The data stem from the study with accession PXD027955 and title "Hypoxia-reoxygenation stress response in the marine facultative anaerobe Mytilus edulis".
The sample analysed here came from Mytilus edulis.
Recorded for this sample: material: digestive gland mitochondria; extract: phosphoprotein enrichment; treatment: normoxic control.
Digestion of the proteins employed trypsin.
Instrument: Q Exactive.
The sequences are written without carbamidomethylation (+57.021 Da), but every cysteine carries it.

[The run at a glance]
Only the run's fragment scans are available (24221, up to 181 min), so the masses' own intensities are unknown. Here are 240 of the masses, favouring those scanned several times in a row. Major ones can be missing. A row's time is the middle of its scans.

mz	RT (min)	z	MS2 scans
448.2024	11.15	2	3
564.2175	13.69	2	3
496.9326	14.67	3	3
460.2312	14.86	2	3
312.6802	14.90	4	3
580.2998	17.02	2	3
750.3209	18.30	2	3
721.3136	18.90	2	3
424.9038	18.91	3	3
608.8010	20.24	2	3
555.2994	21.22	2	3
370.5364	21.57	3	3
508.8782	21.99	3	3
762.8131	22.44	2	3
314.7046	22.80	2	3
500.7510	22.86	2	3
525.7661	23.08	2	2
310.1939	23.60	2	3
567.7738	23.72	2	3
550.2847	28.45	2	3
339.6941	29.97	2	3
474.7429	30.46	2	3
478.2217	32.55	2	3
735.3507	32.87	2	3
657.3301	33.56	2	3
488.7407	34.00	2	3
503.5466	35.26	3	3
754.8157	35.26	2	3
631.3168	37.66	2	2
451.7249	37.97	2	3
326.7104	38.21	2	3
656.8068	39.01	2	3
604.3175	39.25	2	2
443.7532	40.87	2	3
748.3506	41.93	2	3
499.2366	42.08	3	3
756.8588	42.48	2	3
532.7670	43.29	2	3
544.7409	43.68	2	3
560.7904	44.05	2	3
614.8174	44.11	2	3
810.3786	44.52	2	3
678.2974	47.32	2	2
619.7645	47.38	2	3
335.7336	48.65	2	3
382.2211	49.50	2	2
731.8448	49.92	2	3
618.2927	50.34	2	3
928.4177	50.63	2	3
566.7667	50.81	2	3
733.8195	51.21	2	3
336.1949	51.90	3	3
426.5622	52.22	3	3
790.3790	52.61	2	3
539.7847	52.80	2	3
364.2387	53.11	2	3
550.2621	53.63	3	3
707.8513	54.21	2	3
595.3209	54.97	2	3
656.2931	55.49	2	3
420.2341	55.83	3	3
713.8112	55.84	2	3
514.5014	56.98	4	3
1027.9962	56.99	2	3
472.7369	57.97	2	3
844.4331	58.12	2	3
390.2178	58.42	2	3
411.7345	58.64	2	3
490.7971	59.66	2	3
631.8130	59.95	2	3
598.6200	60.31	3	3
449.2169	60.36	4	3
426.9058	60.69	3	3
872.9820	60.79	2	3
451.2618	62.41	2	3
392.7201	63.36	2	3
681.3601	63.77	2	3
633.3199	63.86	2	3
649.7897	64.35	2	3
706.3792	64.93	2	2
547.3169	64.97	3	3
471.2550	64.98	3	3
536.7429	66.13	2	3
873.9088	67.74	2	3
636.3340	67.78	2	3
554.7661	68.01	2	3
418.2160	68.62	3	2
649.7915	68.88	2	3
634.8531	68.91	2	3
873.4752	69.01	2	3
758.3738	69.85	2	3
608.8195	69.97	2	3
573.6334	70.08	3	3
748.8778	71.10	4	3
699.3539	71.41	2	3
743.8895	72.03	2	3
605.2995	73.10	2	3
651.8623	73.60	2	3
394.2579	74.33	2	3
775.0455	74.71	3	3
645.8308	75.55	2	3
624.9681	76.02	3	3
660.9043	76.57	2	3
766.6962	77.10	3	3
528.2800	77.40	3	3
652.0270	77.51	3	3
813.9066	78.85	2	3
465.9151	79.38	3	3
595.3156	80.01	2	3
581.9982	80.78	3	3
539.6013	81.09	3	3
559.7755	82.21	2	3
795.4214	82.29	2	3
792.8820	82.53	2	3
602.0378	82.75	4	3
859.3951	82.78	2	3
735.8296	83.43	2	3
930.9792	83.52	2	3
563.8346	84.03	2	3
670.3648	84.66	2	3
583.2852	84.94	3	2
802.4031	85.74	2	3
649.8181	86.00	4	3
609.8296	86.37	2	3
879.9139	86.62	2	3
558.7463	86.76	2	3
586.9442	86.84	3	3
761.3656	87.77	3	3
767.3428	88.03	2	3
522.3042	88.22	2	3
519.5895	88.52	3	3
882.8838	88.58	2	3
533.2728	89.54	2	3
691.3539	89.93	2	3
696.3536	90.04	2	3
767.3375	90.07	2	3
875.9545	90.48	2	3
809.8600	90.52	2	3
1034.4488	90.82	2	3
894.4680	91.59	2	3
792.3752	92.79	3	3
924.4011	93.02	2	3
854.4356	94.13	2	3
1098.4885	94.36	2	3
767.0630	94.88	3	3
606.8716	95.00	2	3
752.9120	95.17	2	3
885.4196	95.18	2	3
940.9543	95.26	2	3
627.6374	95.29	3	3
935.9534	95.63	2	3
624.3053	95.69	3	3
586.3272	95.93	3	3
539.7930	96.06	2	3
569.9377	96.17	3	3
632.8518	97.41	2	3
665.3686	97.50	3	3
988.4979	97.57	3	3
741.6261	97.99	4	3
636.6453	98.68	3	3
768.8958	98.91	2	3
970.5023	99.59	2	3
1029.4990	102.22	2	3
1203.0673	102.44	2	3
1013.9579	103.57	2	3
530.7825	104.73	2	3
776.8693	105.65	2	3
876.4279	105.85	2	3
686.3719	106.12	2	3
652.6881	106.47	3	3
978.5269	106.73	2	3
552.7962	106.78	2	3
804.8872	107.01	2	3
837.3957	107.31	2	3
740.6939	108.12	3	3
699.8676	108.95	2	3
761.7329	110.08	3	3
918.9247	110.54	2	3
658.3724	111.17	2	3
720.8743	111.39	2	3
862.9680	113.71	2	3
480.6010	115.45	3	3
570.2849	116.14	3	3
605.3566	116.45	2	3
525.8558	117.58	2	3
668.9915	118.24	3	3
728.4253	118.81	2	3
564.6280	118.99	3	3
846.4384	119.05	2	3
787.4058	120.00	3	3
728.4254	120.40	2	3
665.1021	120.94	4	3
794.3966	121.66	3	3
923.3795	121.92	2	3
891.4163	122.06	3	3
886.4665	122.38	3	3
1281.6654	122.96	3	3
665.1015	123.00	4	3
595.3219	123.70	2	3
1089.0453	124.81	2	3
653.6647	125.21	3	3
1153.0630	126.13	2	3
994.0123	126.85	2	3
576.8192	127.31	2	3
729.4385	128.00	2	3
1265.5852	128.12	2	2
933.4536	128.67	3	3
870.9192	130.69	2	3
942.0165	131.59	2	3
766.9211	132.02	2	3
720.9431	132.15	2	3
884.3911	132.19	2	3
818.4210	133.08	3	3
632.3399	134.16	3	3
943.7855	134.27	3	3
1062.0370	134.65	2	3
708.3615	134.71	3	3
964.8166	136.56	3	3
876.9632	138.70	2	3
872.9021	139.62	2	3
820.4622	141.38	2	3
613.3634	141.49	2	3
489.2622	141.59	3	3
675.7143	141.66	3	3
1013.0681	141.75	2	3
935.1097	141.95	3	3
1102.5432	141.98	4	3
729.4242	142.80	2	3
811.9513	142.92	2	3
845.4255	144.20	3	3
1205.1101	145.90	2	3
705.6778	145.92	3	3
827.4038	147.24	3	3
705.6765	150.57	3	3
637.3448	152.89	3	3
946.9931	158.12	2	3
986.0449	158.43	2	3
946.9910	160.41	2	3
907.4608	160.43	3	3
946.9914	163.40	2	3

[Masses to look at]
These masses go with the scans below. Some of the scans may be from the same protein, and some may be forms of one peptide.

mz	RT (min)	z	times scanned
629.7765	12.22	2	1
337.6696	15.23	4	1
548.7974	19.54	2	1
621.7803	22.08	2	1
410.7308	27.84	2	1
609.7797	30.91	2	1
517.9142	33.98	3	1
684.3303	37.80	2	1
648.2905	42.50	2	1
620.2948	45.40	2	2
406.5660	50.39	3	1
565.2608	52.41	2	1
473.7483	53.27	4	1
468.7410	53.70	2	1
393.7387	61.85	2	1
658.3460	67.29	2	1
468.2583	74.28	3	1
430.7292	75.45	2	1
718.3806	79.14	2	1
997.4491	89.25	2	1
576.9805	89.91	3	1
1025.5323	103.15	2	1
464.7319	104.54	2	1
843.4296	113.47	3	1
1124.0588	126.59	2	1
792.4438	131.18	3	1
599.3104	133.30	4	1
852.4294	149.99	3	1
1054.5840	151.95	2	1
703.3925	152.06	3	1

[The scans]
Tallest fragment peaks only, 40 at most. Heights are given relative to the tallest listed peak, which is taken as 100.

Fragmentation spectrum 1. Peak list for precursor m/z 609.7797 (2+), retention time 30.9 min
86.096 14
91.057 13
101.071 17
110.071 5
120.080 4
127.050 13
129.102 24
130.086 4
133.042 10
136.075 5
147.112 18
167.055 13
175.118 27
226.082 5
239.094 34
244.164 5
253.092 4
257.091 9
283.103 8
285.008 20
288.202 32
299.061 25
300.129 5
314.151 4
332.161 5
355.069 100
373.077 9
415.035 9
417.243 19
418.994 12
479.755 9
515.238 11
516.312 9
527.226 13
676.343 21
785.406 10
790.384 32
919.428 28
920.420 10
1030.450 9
Potential peptides: {"GNQENCVEIR": 0.99}
What each peak is: 86.096 is L/I immonium, 101.071 is Q immonium, 133.042 is C(cam) immonium, 175.118 is y1, 283.103 is b3-NH3, 288.202 is y2, 300.129 is b3, 417.243 is y3, 515.238 is y8-H2O++, 516.312 is y4, 676.343 is y5, 790.384 is y6, 919.428 is y7, 1030.450 is y8-NH3

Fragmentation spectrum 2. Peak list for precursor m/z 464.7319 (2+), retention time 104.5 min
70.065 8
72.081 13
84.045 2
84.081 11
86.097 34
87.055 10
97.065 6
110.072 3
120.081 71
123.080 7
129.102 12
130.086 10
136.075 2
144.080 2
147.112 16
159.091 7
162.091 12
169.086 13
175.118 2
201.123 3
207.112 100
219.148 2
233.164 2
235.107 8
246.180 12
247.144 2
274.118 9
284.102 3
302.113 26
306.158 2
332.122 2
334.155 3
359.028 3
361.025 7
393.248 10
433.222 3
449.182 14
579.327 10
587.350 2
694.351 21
Potential peptides: {"SFDWFVK": 0.99}
What each peak is: 72.081 is V immonium, 84.081 is K-NH3 immonium, 120.081 is F immonium, 129.102 is y1-H2O, 130.086 is y1-NH3, 147.112 is y1, 159.091 is W immonium, 207.112 is a2, 219.148 is internal-FV-CO, 235.107 is b2, 246.180 is y2, 247.144 is internal-FV, 274.118 is internal-DW-CO, 302.113 is internal-DW, 306.158 is internal-WF-CO, 332.122 is b3-H2O, 334.155 is internal-WF, 393.248 is y3, 433.222 is internal-WFV, 449.182 is internal-FDW, 579.327 is y4, 694.351 is y5

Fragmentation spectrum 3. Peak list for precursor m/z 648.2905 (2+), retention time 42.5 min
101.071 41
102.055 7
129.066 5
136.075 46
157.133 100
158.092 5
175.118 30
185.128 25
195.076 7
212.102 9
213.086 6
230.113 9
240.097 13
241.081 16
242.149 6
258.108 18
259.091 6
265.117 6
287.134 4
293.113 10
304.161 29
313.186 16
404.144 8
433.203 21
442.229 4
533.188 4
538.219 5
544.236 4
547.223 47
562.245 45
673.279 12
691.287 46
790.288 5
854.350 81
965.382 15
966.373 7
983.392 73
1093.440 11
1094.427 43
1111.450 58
Potential peptides: {"AIQEYEEEER": 0.99}
What each peak is: 101.071 is Q immonium, 102.055 is E immonium, 136.075 is Y immonium, 157.133 is a2, 158.092 is y1-NH3, 175.118 is y1, 185.128 is b2, 230.113 is internal-QE-CO, 240.097 is internal-QE-H2O, 241.081 is internal-EE-H2O, 242.149 is internal-IQ, 258.108 is internal-QE, 259.091 is internal-EE, 265.117 is internal-EY-CO, 287.134 is y2-NH3, 293.113 is internal-EY, 304.161 is y2, 313.186 is b3, 433.203 is y3, 442.229 is b4, 544.236 is y4-H2O, 547.223 is y8-H2O++, 562.245 is y4, 673.279 is y5-H2O, 691.287 is y5, 854.350 is y6, 965.382 is y7-H2O, 966.373 is y7-NH3, 983.392 is y7, 1093.440 is y8-H2O, 1094.427 is y8-NH3, 1111.450 is y8

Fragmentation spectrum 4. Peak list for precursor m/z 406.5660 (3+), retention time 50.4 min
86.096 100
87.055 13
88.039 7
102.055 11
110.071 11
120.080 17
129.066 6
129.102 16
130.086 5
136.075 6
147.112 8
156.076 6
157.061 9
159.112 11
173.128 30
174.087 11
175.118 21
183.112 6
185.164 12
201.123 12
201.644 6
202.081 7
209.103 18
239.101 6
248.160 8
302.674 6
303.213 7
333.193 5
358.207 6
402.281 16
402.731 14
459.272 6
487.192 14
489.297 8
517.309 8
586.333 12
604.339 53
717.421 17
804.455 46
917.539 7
Potential peptides: {"NSVISISDVKR": 0.99}
What each peak is: 86.096 is L/I immonium, 87.055 is a1, 88.039 is D immonium, 173.128 is internal-IS-CO, 174.087 is a2, 175.118 is y1, 183.112 is internal-IS-H2O, 201.123 is internal-IS, 201.644 is y3++, 202.081 is b2, 302.674 is y5++, 303.213 is y2, 402.281 is y3, 402.731 is y7++, 459.272 is y8++, 517.309 is y4, 586.333 is y5-H2O, 604.339 is y5, 717.421 is y6, 804.455 is y7, 917.539 is y8

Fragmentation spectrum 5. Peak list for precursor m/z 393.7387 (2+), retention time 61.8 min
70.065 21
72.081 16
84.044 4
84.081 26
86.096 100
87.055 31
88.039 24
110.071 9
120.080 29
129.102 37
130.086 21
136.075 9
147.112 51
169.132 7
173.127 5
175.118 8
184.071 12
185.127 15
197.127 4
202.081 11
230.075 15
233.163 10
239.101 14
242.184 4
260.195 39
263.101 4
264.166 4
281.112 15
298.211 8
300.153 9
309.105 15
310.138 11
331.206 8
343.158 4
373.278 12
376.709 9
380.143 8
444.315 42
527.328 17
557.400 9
Potential peptides: {"NDLAILK": 0.95, "NDIALIK": 0.05}
The I/L forms fit the peaks equally well.
What each peak is, taking the likeliest candidate: 84.081 is K-NH3 immonium, 86.096 is L/I immonium, 87.055 is a1, 88.039 is D immonium, 129.102 is y1-H2O, 130.086 is y1-NH3, 147.112 is y1, 185.127 is internal-LA, 202.081 is a2, 230.075 is b2, 242.184 is y2-H2O, 260.195 is y2, 298.211 is internal-LAI, 300.153 is internal-DLA, 343.158 is b3, 373.278 is y3, 444.315 is y4, 557.400 is y5

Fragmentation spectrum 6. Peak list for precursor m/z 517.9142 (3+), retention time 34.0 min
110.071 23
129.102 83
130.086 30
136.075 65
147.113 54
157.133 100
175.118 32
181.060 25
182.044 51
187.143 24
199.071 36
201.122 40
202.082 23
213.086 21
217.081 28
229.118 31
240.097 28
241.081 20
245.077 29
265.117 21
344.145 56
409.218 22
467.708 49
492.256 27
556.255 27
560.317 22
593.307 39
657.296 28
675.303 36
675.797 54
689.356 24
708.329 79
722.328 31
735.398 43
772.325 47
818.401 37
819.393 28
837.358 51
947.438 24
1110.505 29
Compared with scan 3, this peptide measures about 256.15 Da heavier. Shifted by that mass: scan 3's y2 to 560.317 (y4 here), y3 to 689.356 (y5 here), y4 to 818.401 (y6 here), y5 to 947.438 (y7 here), y6 to 1110.505 (y8 here).
Potential peptides: {"AIQEYEEEERQK": 0.99}
What each peak is: 129.102 is y1-H2O, 130.086 is y1-NH3, 136.075 is Y immonium, 147.113 is y1, 157.133 is a2, 560.317 is y4, 675.303 is y10-H2O++, 675.797 is y10-NH3++, 689.356 is y5, 818.401 is y6, 947.438 is y7, 1110.505 is y8

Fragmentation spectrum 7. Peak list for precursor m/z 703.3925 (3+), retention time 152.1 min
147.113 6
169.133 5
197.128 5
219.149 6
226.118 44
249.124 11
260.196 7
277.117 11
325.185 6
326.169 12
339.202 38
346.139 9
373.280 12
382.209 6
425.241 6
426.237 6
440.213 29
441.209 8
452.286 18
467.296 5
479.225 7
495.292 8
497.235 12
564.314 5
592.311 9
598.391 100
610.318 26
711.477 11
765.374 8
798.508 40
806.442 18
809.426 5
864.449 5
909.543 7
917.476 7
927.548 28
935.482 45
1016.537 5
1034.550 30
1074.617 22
Potential peptides: {"LGPGGLDPVEVFESLPQILK": 0.99}
What each peak is: 147.113 is y1, 169.133 is internal-PV-CO, 197.128 is internal-PV, 226.118 is internal-PQ, 249.124 is internal-FE-CO, 260.196 is y2, 277.117 is internal-FE, 325.185 is b4, 326.169 is internal-LDP, 339.202 is internal-LPQ, 373.280 is y3, 382.209 is b5, 425.241 is internal-LDPV, 426.237 is internal-SLPQ, 440.213 is internal-PGGLD, 452.286 is internal-LPQI, 467.296 is a6, 495.292 is b6, 592.311 is b7-H2O, 598.391 is y5, 610.318 is b7, 711.477 is y6, 798.508 is y7, 806.442 is b9, 909.543 is y8-H2O, 917.476 is b10-H2O, 927.548 is y8, 935.482 is b10, 1016.537 is b11-H2O, 1034.550 is b11, 1074.617 is y9

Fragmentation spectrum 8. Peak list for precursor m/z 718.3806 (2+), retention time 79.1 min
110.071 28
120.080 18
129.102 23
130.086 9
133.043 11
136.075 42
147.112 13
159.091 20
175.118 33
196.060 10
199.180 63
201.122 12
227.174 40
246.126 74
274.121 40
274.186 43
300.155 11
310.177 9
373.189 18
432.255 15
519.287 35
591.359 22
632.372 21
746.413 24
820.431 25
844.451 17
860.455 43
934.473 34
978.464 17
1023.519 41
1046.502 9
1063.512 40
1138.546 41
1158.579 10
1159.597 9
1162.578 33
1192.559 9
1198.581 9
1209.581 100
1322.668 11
Potential peptides: {"ILADYNNLSGVTR": 0.99}
What each peak is: 136.075 is Y immonium, 175.118 is y1, 199.180 is a2, 201.122 is internal-LS, 227.174 is b2, 300.155 is internal-LAD, 432.255 is y4, 519.287 is y5, 632.372 is y6, 746.413 is y7, 860.455 is y8, 1023.519 is y9, 1138.546 is y10, 1192.559 is y11-NH3, 1209.581 is y11, 1322.668 is y12
Probably co-isolated: CLVENGGDVAFVR (2+), giving 274.121 is b2, 274.186 is y2, 373.189 is b3, 591.359 is y5, 820.431 is y8, 934.473 is y9, 1063.512 is y10, 1162.578 is y11

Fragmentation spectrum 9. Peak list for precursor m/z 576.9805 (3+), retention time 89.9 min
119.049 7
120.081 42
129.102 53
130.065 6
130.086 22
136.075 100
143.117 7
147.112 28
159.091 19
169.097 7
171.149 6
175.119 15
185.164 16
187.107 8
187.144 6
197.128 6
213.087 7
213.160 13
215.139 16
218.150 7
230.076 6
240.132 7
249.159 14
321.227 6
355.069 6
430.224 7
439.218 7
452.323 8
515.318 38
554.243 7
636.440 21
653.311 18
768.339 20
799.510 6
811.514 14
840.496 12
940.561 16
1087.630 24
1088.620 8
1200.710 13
Potential peptides: {"VDNAELFEGLRPAAVK": 0.90}
What each peak is: 120.081 is F immonium, 129.102 is y1-H2O, 130.086 is y1-NH3, 147.112 is y1, 187.107 is a2, 240.132 is internal-PAA, 811.514 is y8, 940.561 is y9, 1087.630 is y10, 1200.710 is y11

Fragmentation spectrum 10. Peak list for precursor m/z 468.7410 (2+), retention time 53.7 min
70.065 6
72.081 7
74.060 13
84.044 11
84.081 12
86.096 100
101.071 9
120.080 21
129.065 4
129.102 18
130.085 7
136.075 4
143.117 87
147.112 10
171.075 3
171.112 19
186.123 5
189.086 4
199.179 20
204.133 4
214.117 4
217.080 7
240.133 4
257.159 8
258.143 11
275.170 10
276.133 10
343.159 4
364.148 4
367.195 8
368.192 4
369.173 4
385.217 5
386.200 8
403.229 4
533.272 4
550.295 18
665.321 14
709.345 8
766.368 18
Potential peptides: {"GLTDFQQK": 0.99}
What each peak is: 74.060 is T immonium, 84.044 is Q-NH3 immonium, 84.081 is K-NH3 immonium, 86.096 is L/I immonium, 101.071 is Q immonium, 120.080 is F immonium, 129.102 is y1-H2O, 130.085 is y1-NH3, 143.117 is a2, 147.112 is y1, 171.112 is b2, 189.086 is internal-TD-CO, 217.080 is internal-TD, 257.159 is y2-H2O, 258.143 is y2-NH3, 275.170 is y2, 276.133 is internal-FQ, 364.148 is internal-TDF, 369.173 is b4-H2O, 385.217 is y3-H2O, 386.200 is y3-NH3, 403.229 is y3, 533.272 is y4-NH3, 550.295 is y4, 665.321 is y5, 766.368 is y6

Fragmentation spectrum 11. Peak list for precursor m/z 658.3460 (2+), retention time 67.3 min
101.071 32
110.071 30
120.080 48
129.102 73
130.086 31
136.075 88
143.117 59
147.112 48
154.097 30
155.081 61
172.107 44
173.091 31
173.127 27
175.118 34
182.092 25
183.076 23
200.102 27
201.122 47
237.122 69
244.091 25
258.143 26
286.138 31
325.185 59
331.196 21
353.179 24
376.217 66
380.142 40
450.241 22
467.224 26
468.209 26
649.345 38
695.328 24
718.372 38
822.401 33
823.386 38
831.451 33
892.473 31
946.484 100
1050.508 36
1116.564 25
Potential peptides: {"QAGIDIDQVTQK": 0.99}
What each peak is: 101.071 is a1, 129.102 is y1-H2O, 130.086 is y1-NH3, 147.112 is y1, 172.107 is a2, 173.127 is internal-VT-CO, 182.092 is b2-H2O, 183.076 is b2-NH3, 200.102 is b2, 201.122 is internal-VT, 244.091 is internal-DQ, 258.143 is y2-NH3, 286.138 is internal-GID, 353.179 is b4-NH3, 376.217 is y3, 467.224 is b5-H2O, 468.209 is b5-NH3, 649.345 is precursor-H2O++, 695.328 is b7-H2O, 718.372 is y6, 823.386 is b8-H2O, 831.451 is y7, 946.484 is y8

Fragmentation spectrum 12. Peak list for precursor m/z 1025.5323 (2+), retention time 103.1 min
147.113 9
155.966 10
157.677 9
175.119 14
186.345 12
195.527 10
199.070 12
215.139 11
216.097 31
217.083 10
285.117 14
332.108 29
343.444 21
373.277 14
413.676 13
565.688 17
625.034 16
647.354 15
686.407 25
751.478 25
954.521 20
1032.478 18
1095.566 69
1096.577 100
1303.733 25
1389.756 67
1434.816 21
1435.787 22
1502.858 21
Potential peptides: no peptide assigned

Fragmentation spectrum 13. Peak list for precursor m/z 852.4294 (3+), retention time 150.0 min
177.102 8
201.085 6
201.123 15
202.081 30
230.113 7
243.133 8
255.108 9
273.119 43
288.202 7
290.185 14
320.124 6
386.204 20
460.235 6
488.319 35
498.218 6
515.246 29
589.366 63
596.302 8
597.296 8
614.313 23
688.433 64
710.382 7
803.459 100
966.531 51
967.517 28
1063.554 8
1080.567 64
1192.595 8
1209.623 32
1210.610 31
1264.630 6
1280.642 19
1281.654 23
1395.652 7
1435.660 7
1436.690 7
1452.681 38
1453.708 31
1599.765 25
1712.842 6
Potential peptides: {"NSALEVLTQFGDAENYDVTSLLR": 0.99}
What each peak is: 201.085 is internal-AE, 201.123 is internal-VT, 202.081 is b2, 230.113 is internal-TQ, 243.133 is internal-LE, 255.108 is b3-H2O, 273.119 is b3, 288.202 is y2, 320.124 is internal-FGD, 386.204 is b4, 488.319 is y4, 498.218 is b5-NH3, 515.246 is b5, 589.366 is y5, 596.302 is b6-H2O, 614.313 is b6, 688.433 is y6, 803.459 is y7, 966.531 is y8, 1063.554 is y9-NH3, 1080.567 is y9, 1192.595 is y10-NH3, 1209.623 is y10, 1280.642 is y11, 1281.654 is y11 13C, 1435.660 is y13-NH3, 1452.681 is y13, 1599.765 is y14

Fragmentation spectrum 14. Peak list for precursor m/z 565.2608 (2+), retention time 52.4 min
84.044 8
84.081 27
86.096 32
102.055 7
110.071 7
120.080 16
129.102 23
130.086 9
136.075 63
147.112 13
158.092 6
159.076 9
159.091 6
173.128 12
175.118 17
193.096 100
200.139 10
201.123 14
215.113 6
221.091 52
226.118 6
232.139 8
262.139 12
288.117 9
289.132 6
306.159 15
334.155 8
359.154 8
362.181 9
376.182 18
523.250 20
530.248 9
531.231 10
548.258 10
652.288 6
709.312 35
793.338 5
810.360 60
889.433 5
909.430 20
Potential peptides: {"GYVTGEFNDK": 0.99}
What each peak is: 84.044 is E-H2O immonium, 84.081 is K-NH3 immonium, 102.055 is E immonium, 120.080 is F immonium, 129.102 is y1-H2O, 130.086 is y1-NH3, 136.075 is Y immonium, 147.112 is y1, 159.076 is internal-TG, 173.128 is internal-VT-CO, 193.096 is a2, 201.123 is internal-VT, 221.091 is b2, 262.139 is y2, 288.117 is internal-TGE, 359.154 is y3-NH3, 376.182 is y3, 523.250 is y4, 652.288 is y5, 709.312 is y6, 793.338 is y7-NH3, 810.360 is y7, 909.430 is y8

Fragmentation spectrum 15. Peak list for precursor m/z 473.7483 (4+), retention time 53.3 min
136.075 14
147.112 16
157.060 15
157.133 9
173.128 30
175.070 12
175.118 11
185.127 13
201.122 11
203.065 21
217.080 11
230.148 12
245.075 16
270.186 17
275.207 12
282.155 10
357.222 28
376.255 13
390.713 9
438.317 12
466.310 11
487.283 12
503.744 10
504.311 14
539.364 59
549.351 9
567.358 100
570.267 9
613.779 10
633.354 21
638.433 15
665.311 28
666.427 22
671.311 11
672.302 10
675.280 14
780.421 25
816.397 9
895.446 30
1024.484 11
Potential peptides: {"TVRPLVSDEDFEQTKK": 0.99}
What each peak is: 147.112 is y1, 173.128 is a2, 175.070 is internal-SD-CO, 201.122 is b2, 203.065 is internal-SD, 217.080 is internal-DE-CO, 230.148 is internal-TK, 245.075 is internal-DE, 275.207 is y2, 357.222 is b3, 376.255 is y3, 390.713 is y6++, 466.310 is internal-VRPL, 487.283 is y4-NH3, 503.744 is y8-H2O++, 504.311 is y4, 539.364 is a5, 549.351 is b5-H2O, 567.358 is b5, 570.267 is y9++, 613.779 is y10++, 633.354 is y5, 638.433 is a6, 666.427 is b6, 780.421 is y6, 895.446 is y7, 1024.484 is y8

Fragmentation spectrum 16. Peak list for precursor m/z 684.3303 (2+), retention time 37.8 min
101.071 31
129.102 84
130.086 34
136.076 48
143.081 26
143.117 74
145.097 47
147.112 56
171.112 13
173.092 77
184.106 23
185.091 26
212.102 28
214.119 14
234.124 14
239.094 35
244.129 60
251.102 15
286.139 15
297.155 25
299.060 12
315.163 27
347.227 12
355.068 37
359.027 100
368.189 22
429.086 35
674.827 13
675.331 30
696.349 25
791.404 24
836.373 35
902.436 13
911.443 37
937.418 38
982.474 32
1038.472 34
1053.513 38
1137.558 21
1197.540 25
Potential peptides: unknown

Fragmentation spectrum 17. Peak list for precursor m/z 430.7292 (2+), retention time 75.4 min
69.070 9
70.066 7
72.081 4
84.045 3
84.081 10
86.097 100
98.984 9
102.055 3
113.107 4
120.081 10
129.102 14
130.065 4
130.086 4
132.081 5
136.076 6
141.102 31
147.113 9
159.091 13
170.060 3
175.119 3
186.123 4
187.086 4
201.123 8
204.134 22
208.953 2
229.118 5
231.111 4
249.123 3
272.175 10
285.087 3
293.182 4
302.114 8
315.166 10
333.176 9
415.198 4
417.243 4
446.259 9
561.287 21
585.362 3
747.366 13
Potential peptides: {"IWDEIGK": 0.45, "LWDELGK": 0.45}
The I/L forms fit the peaks equally well.
What each peak is, taking the likeliest candidate: 84.045 is E-H2O immonium, 84.081 is K-NH3 immonium, 86.097 is L/I immonium, 102.055 is E immonium, 129.102 is y1-H2O, 130.086 is y1-NH3, 147.113 is y1, 159.091 is W immonium, 186.123 is y2-H2O, 204.134 is y2, 272.175 is a2, 302.114 is internal-WD, 415.198 is b3, 446.259 is y4, 561.287 is y5, 747.366 is y6

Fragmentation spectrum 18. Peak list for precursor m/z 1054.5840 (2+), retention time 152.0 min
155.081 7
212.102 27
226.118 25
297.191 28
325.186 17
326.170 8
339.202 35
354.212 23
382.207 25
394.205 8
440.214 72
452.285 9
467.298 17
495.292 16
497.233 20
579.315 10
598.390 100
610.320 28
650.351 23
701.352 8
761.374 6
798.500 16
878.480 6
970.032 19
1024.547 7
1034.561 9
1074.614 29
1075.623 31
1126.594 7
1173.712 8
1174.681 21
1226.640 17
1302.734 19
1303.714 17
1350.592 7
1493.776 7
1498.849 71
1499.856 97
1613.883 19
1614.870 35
The same neutral mass as scan 7, in a different charge state and at about the same time. The peaks in common include that scan's b4, b5, b6, b7, b11, y5, y7 and y9.
Potential peptides: {"LGPGGLDPVEVFESLPQILK": 0.90}
What each peak is: 212.102 is internal-GPG, 297.191 is a4, 325.186 is b4, 326.170 is internal-LDP, 339.202 is internal-LPQ, 354.212 is a5, 382.207 is b5, 440.214 is internal-PGGLD, 452.285 is internal-LPQI, 467.298 is a6, 495.292 is b6, 598.390 is y5, 610.320 is b7, 701.352 is internal-PVEVFE, 798.500 is y7, 1034.561 is b11, 1074.614 is y9, 1075.623 is y9 13C, 1302.734 is y11, 1498.849 is y13, 1499.856 is y13 13C, 1613.883 is y14

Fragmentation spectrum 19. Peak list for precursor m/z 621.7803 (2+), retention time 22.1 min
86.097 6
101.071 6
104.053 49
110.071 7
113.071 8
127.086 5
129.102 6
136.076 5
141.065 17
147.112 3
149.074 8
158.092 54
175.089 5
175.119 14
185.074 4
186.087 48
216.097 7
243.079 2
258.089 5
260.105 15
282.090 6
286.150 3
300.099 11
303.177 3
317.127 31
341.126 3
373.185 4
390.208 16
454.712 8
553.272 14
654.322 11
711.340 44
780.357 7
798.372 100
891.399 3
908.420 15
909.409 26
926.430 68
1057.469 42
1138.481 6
Potential peptides: {"NAMQSGTYSQR": 0.99}
What each peak is: 101.071 is Q immonium, 104.053 is M immonium, 136.076 is Y immonium, 158.092 is a2, 175.119 is y1, 186.087 is b2, 216.097 is internal-QS, 260.105 is internal-MQ, 286.150 is y2-NH3, 300.099 is b3-NH3, 303.177 is y2, 317.127 is b3, 373.185 is y3-NH3, 390.208 is y3, 454.712 is y8-H2O++, 553.272 is y4, 654.322 is y5, 711.340 is y6, 780.357 is y7-H2O, 798.372 is y7, 908.420 is y8-H2O, 909.409 is y8-NH3, 926.430 is y8, 1057.469 is y9

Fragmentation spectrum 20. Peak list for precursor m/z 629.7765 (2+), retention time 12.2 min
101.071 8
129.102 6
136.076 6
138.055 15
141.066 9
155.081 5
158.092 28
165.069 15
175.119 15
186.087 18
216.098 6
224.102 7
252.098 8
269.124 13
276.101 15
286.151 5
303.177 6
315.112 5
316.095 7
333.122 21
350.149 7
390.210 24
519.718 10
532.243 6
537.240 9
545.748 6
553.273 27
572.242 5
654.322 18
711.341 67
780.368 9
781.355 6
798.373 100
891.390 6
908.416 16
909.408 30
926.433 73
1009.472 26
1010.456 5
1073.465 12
Against scan 19, the neutral mass is about 15.99 Da heavier. The peaks in common include scan 19's y1, y2, y3, y4, y5, y6, y7 and y8. Shifted by that mass: that scan's b3 to 333.122, y9 to 1073.465.
Potential peptides: {"NAM[+15.9949]QSGTYSQR": 0.99}
What each peak is: 101.071 is Q immonium, 136.076 is Y immonium, 158.092 is a2, 175.119 is y1, 186.087 is b2, 216.098 is internal-QS, 269.124 is b3-CH4SO, 276.101 is internal-M[+15.9949]Q, 286.151 is y2-NH3, 303.177 is y2, 315.112 is b3-H2O, 316.095 is b3-NH3, 333.122 is b3, 390.210 is y3, 537.240 is y9++, 553.273 is y4, 654.322 is y5, 711.341 is y6, 780.368 is y7-H2O, 798.373 is y7, 908.416 is y8-H2O, 909.408 is y8-NH3, 926.433 is y8, 1009.472 is y9-CH4SO, 1073.465 is y9

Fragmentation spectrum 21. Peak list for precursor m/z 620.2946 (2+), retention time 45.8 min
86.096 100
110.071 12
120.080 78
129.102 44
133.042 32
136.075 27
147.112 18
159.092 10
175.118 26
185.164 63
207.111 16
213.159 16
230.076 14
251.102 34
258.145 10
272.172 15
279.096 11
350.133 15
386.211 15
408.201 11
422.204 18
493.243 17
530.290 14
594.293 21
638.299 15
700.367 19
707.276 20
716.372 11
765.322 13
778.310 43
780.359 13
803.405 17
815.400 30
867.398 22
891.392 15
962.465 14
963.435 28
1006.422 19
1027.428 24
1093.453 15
Potential peptides: {"IVCSWTAM[+15.9949]QK": 0.99}
What each peak is: 86.096 is L/I immonium, 129.102 is y1-H2O, 133.042 is C(cam) immonium, 147.112 is y1, 159.092 is W immonium, 185.164 is a2, 213.159 is b2, 258.145 is y2-NH3, 422.204 is y3, 493.243 is y4, 530.290 is y5-CH4SO, 594.293 is y5, 716.372 is y6-CH4SO, 803.405 is y7-CH4SO, 867.398 is y7, 963.435 is y8-CH4SO, 1027.428 is y8

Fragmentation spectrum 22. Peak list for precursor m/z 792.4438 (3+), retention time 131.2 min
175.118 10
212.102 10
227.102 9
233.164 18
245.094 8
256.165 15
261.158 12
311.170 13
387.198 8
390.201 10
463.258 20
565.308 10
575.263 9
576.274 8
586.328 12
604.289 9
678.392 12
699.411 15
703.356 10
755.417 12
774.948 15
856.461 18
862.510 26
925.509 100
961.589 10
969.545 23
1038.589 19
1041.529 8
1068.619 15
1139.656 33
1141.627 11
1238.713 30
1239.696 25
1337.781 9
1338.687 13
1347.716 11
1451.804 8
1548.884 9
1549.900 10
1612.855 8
Potential peptides: {"VGVVDIENPNVVAVLTHATSIAR with an M+1 precursor": 0.98}
What each peak is: 175.118 is y1, 256.165 is b3, 311.170 is internal-PNV, 755.417 is y7, 774.948 is y15++, 856.461 is y8, 969.545 is y9, 1068.619 is y10, 1139.656 is y11, 1238.713 is y12, 1337.781 is y13, 1451.804 is y14, 1548.884 is y15, 1549.900 is y15 13C

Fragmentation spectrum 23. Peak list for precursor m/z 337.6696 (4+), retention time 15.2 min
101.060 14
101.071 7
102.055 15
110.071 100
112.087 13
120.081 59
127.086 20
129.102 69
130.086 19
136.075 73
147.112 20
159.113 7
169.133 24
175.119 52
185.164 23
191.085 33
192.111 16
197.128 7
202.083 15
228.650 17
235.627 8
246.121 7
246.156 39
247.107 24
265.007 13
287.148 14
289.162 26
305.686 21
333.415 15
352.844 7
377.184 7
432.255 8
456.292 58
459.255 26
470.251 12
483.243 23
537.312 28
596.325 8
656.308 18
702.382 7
Potential peptides: {"QYFRPGESHAR": 0.99}
What each peak is: 101.071 is a1, 102.055 is E immonium, 110.071 is H immonium, 112.087 is R-NH3 immonium, 120.081 is F immonium, 136.075 is Y immonium, 175.119 is y1, 192.111 is y3++, 235.627 is y4++, 246.156 is y2, 333.415 is precursor-NH3++++, 352.844 is y9+++, 377.184 is y7++, 470.251 is y4, 656.308 is y6

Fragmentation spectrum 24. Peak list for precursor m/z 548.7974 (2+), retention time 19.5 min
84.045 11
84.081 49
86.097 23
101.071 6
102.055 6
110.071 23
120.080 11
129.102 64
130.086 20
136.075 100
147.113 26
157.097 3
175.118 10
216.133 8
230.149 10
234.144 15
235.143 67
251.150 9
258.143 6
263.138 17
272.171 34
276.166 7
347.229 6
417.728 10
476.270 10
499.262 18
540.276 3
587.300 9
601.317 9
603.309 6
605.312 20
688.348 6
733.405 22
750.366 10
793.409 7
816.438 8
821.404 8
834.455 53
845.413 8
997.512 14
Potential peptides: {"VYTKEELSK": 0.99}
What each peak is: 84.045 is E-H2O immonium, 84.081 is K-NH3 immonium, 86.097 is L/I immonium, 102.055 is E immonium, 129.102 is y1-H2O, 130.086 is y1-NH3, 136.075 is Y immonium, 147.113 is y1, 216.133 is y2-H2O, 230.149 is internal-TK, 234.144 is y2, 235.143 is a2, 258.143 is internal-KE, 263.138 is b2, 347.229 is y3, 417.728 is y7++, 476.270 is y4, 499.262 is y8++, 587.300 is y5-H2O, 603.309 is b5-H2O, 605.312 is y5, 733.405 is y6, 750.366 is b6, 816.438 is y7-H2O, 834.455 is y7, 997.512 is y8

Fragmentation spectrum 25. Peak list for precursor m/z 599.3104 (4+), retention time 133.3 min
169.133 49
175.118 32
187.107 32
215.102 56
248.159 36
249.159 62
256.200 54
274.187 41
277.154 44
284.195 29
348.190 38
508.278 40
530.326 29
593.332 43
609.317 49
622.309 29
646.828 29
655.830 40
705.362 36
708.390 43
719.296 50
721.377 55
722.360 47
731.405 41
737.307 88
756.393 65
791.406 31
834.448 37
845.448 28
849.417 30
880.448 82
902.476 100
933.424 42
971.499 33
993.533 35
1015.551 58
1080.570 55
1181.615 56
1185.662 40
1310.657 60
Potential peptides: {"YKGEN[+0.9840]GSPVYLAVLGHVFDVTK": 0.80}
What each peak is: 248.159 is y2, 284.195 is internal-LAV, 348.190 is internal-YLA, 508.278 is y9++, 593.332 is y11++, 609.317 is y5, 708.390 is y6, 719.296 is b7-H2O, 731.405 is y13++, 737.307 is b7, 845.448 is y7, 902.476 is y8, 933.424 is b9, 1015.551 is y9, 1185.662 is y11

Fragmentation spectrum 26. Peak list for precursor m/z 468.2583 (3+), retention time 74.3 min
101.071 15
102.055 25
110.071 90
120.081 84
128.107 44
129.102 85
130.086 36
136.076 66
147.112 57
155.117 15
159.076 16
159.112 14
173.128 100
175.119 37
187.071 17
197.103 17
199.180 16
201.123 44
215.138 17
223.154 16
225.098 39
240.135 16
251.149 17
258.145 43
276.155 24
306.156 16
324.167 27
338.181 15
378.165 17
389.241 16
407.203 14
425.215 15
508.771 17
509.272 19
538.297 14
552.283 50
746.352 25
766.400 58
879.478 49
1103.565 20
Potential peptides: {"VTVSHITEFIEK": 0.99}
What each peak is: 102.055 is E immonium, 110.071 is H immonium, 120.081 is F immonium, 129.102 is y1-H2O, 130.086 is y1-NH3, 147.112 is y1, 173.128 is a2, 197.103 is internal-SH-CO, 201.123 is b2, 215.138 is internal-IT, 223.154 is internal-HI-CO, 225.098 is internal-SH, 251.149 is internal-HI, 258.145 is y2-H2O, 276.155 is y2, 306.156 is internal-VSH-H2O, 324.167 is internal-VSH, 338.181 is internal-SHI, 378.165 is internal-TEF, 389.241 is y3, 425.215 is internal-TVSH, 508.771 is y8++, 509.272 is y8++ 13C, 552.283 is y9++, 766.400 is y6, 879.478 is y7, 1103.565 is y9

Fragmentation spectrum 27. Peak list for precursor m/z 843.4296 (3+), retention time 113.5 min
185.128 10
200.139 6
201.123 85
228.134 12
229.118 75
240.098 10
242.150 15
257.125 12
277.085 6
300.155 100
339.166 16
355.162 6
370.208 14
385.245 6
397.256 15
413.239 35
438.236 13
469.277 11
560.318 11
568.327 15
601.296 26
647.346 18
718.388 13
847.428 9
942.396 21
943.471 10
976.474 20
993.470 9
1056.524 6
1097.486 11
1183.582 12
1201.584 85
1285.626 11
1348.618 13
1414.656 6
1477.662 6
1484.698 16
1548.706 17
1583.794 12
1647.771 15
Potential peptides: {"DIALLQQVVAEM[+15.9949]PQEEASYHIK": 0.99}
What each peak is: 185.128 is internal-IA, 200.139 is internal-QV-CO, 201.123 is a2, 228.134 is internal-QV, 229.118 is b2, 242.150 is internal-LQ, 257.125 is internal-QQ, 277.085 is internal-EM[+15.9949], 300.155 is b3, 355.162 is internal-PQE, 370.208 is internal-LQQ, 385.245 is a4, 397.256 is y3, 413.239 is b4, 469.277 is internal-LQQV, 560.318 is y4, 601.296 is y10++, 647.346 is y5, 718.388 is y6, 847.428 is y7, 976.474 is y8, 993.470 is y17-NH3++, 1183.582 is y10-H2O, 1201.584 is y10, 1348.618 is y11, 1477.662 is y12, 1484.698 is y13-CH4SO, 1548.706 is y13, 1647.771 is y14

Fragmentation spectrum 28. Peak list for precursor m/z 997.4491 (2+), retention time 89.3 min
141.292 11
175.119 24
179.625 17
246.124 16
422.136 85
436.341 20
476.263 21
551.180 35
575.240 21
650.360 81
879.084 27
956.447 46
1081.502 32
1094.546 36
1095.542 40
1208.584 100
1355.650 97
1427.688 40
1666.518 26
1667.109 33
Potential peptides: {"QYM[+15.9949]EAFNSELDAFKER": 0.90}
What each peak is: 175.119 is y1, 422.136 is b3-NH3, 551.180 is b4-NH3, 575.240 is b5-CH4SO, 650.360 is y5, 1094.546 is y9, 1095.542 is y9 13C, 1208.584 is y10, 1355.650 is y11

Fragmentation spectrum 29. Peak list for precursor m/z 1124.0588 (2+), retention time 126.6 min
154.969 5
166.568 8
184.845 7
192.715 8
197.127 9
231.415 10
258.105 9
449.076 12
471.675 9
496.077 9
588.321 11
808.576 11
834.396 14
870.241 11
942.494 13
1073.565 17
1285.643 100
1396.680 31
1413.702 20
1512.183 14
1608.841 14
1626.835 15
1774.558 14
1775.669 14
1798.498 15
Potential peptides: {"AADLSYNVQPDSVEGIWNLR": 0.90}
What each peak is: 258.105 is b3, 588.321 is y4, 834.396 is b8, 1073.565 is y9, 1285.643 is y11, 1396.680 is y12-NH3, 1413.702 is y12

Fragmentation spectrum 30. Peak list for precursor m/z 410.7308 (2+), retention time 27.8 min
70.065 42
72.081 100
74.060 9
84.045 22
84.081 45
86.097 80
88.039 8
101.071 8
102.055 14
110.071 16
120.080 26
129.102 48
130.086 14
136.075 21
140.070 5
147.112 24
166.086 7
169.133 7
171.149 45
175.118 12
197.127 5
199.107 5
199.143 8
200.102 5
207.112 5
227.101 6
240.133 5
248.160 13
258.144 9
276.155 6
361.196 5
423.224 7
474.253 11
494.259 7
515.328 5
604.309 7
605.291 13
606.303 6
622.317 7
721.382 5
Potential peptides: {"VVQAFEK": 0.99}
What each peak is: 72.081 is V immonium, 84.045 is E-H2O immonium, 84.081 is K-NH3 immonium, 101.071 is Q immonium, 102.055 is E immonium, 120.080 is F immonium, 129.102 is y1-H2O, 130.086 is y1-NH3, 147.112 is y1, 171.149 is a2, 199.143 is b2, 200.102 is internal-QA, 258.144 is y2-H2O, 276.155 is y2, 361.196 is y6++, 423.224 is y3, 494.259 is y4, 604.309 is y5-H2O, 605.291 is y5-NH3, 622.317 is y5, 721.382 is y6

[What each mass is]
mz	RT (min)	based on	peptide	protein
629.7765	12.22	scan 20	NAM[+15.9949]QSGTYSQR	NADH dehydrogenase [ubiquinone] iron-sulfur protein 4, mitochondrial (A0A8S3Q3B8)
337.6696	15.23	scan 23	QYFRPGESHAR	Neuferricin,Neuferricin homolog (A0A8S3PXI8)
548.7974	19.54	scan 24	VYTKEELSK	Neuferricin,Neuferricin homolog (A0A8S3PXI8)
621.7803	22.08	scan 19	NAMQSGTYSQR	NADH dehydrogenase [ubiquinone] iron-sulfur protein 4, mitochondrial (A0A8S3Q3B8)
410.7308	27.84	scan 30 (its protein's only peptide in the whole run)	VVQAFEK	MRPS28 (A0A8S3RZU1) (rests on one peptide)
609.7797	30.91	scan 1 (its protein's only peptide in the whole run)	GNQENCVEIR	MRC (A0A8S3VHE5) (rests on one peptide)
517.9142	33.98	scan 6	AIQEYEEEERQK	Hsp90 chaperone protein kinase-targeting subunit (A0A8S3QKN7)
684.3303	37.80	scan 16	unknown	-
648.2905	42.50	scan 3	AIQEYEEEER	Hsp90 chaperone protein kinase-targeting subunit (A0A8S3QKN7)
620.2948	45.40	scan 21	IVCSWTAM[+15.9949]QK	phytanoyl-CoA dioxygenase (A0A8S3R9S9)
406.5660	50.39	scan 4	NSVISISDVKR	Neuferricin,Neuferricin homolog (A0A8S3PXI8)
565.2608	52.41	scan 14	GYVTGEFNDK	Neuferricin,Neuferricin homolog (A0A8S3PXI8)
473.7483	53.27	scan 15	TVRPLVSDEDFEQTKK	NADH dehydrogenase [ubiquinone] iron-sulfur protein 4, mitochondrial (A0A8S3Q3B8)
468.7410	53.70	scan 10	GLTDFQQK	Hsp90 chaperone protein kinase-targeting subunit (A0A8S3QKN7)
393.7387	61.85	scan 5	NDLAILK	EMC1 (A0A8S3RR53)
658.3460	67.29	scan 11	QAGIDIDQVTQK	Sulfite oxidase (A0A8S3SE39)
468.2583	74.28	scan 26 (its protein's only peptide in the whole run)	VTVSHITEFIEK	Testis-expressed protein 2 (A0A8S3S7M4) (rests on one peptide)
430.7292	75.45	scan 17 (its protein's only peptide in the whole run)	IWDEIGK (I or L uncertain)	Uncharacterized protein (A0A8S3QGL2) (rests on one peptide)
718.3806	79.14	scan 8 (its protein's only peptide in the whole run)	ILADYNNLSGVTR	COR domain-containing protein (A0A8S3VN28) (rests on one peptide)
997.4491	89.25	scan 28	QYM[+15.9949]EAFNSELDAFKER	Hsp90 chaperone protein kinase-targeting subunit (A0A8S3QKN7)
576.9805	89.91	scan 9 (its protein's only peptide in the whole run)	VDNAELFEGLRPAAVK	Alpha-tocopherol transfer protein-like (A0A8S3QLK9) (rests on one peptide)
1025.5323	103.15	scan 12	unknown	-
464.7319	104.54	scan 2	SFDWFVK	Polypeptide N-acetylgalactosaminyltransferase (A0A8S3RZH6)
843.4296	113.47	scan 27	DIALLQQVVAEM[+15.9949]PQEEASYHIK	Hsp90 chaperone protein kinase-targeting subunit (A0A8S3QKN7)
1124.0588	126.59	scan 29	AADLSYNVQPDSVEGIWNLR	Sulfite oxidase (A0A8S3SE39)
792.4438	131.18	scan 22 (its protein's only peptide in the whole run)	VGVVDIENPNVVAVLTHATSIAR with an M+1 precursor	MACPF domain-containing protein (A0A8S3TI81) (rests on one peptide)
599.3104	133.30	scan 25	YKGEN[+0.9840]GSPVYLAVLGHVFDVTK (uncertain)	Neuferricin,Neuferricin homolog (A0A8S3PXI8), if the peptide is right
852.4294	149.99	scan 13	NSALEVLTQFGDAENYDVTSLLR	Tetraspanin (A0A8S3SXV7)
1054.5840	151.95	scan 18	LGPGGLDPVEVFESLPQILK	Hsp90 chaperone protein kinase-targeting subunit (A0A8S3QKN7)
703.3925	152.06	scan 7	LGPGGLDPVEVFESLPQILK	Hsp90 chaperone protein kinase-targeting subunit (A0A8S3QKN7)

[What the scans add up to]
- Scans 3, 6, 7, 10, 18, 27 and 28: 6 peptides of Hsp90 chaperone protein kinase-targeting subunit (MEDL_10004, A0A8S3QKN7). These scans cover residues 55-62, 252-267, 279-290, 292-311 and 318-339 of its 406 residues.
- Scans 4, 14, 23 and 24: 4 peptides of Neuferricin,Neuferricin homolog (MEDL_1894, A0A8S3PXI8). These scans cover residues 44-54, 60-68, 112-121 and 228-238 of its 285 residues. Scan 25 may belong here too.
- Scans 11 and 29: 2 peptides of Sulfite oxidase (MEDL_32307, A0A8S3SE39). These scans cover residues 345-356 and 555-574 of its 591 residues.
- Scans 15, 19 and 20: 2 peptides of NADH dehydrogenase [ubiquinone] iron-sulfur protein 4, mitochondrial (MEDL_4373, A0A8S3Q3B8). These scans cover residues 54-69 and 135-145 of its 198 residues.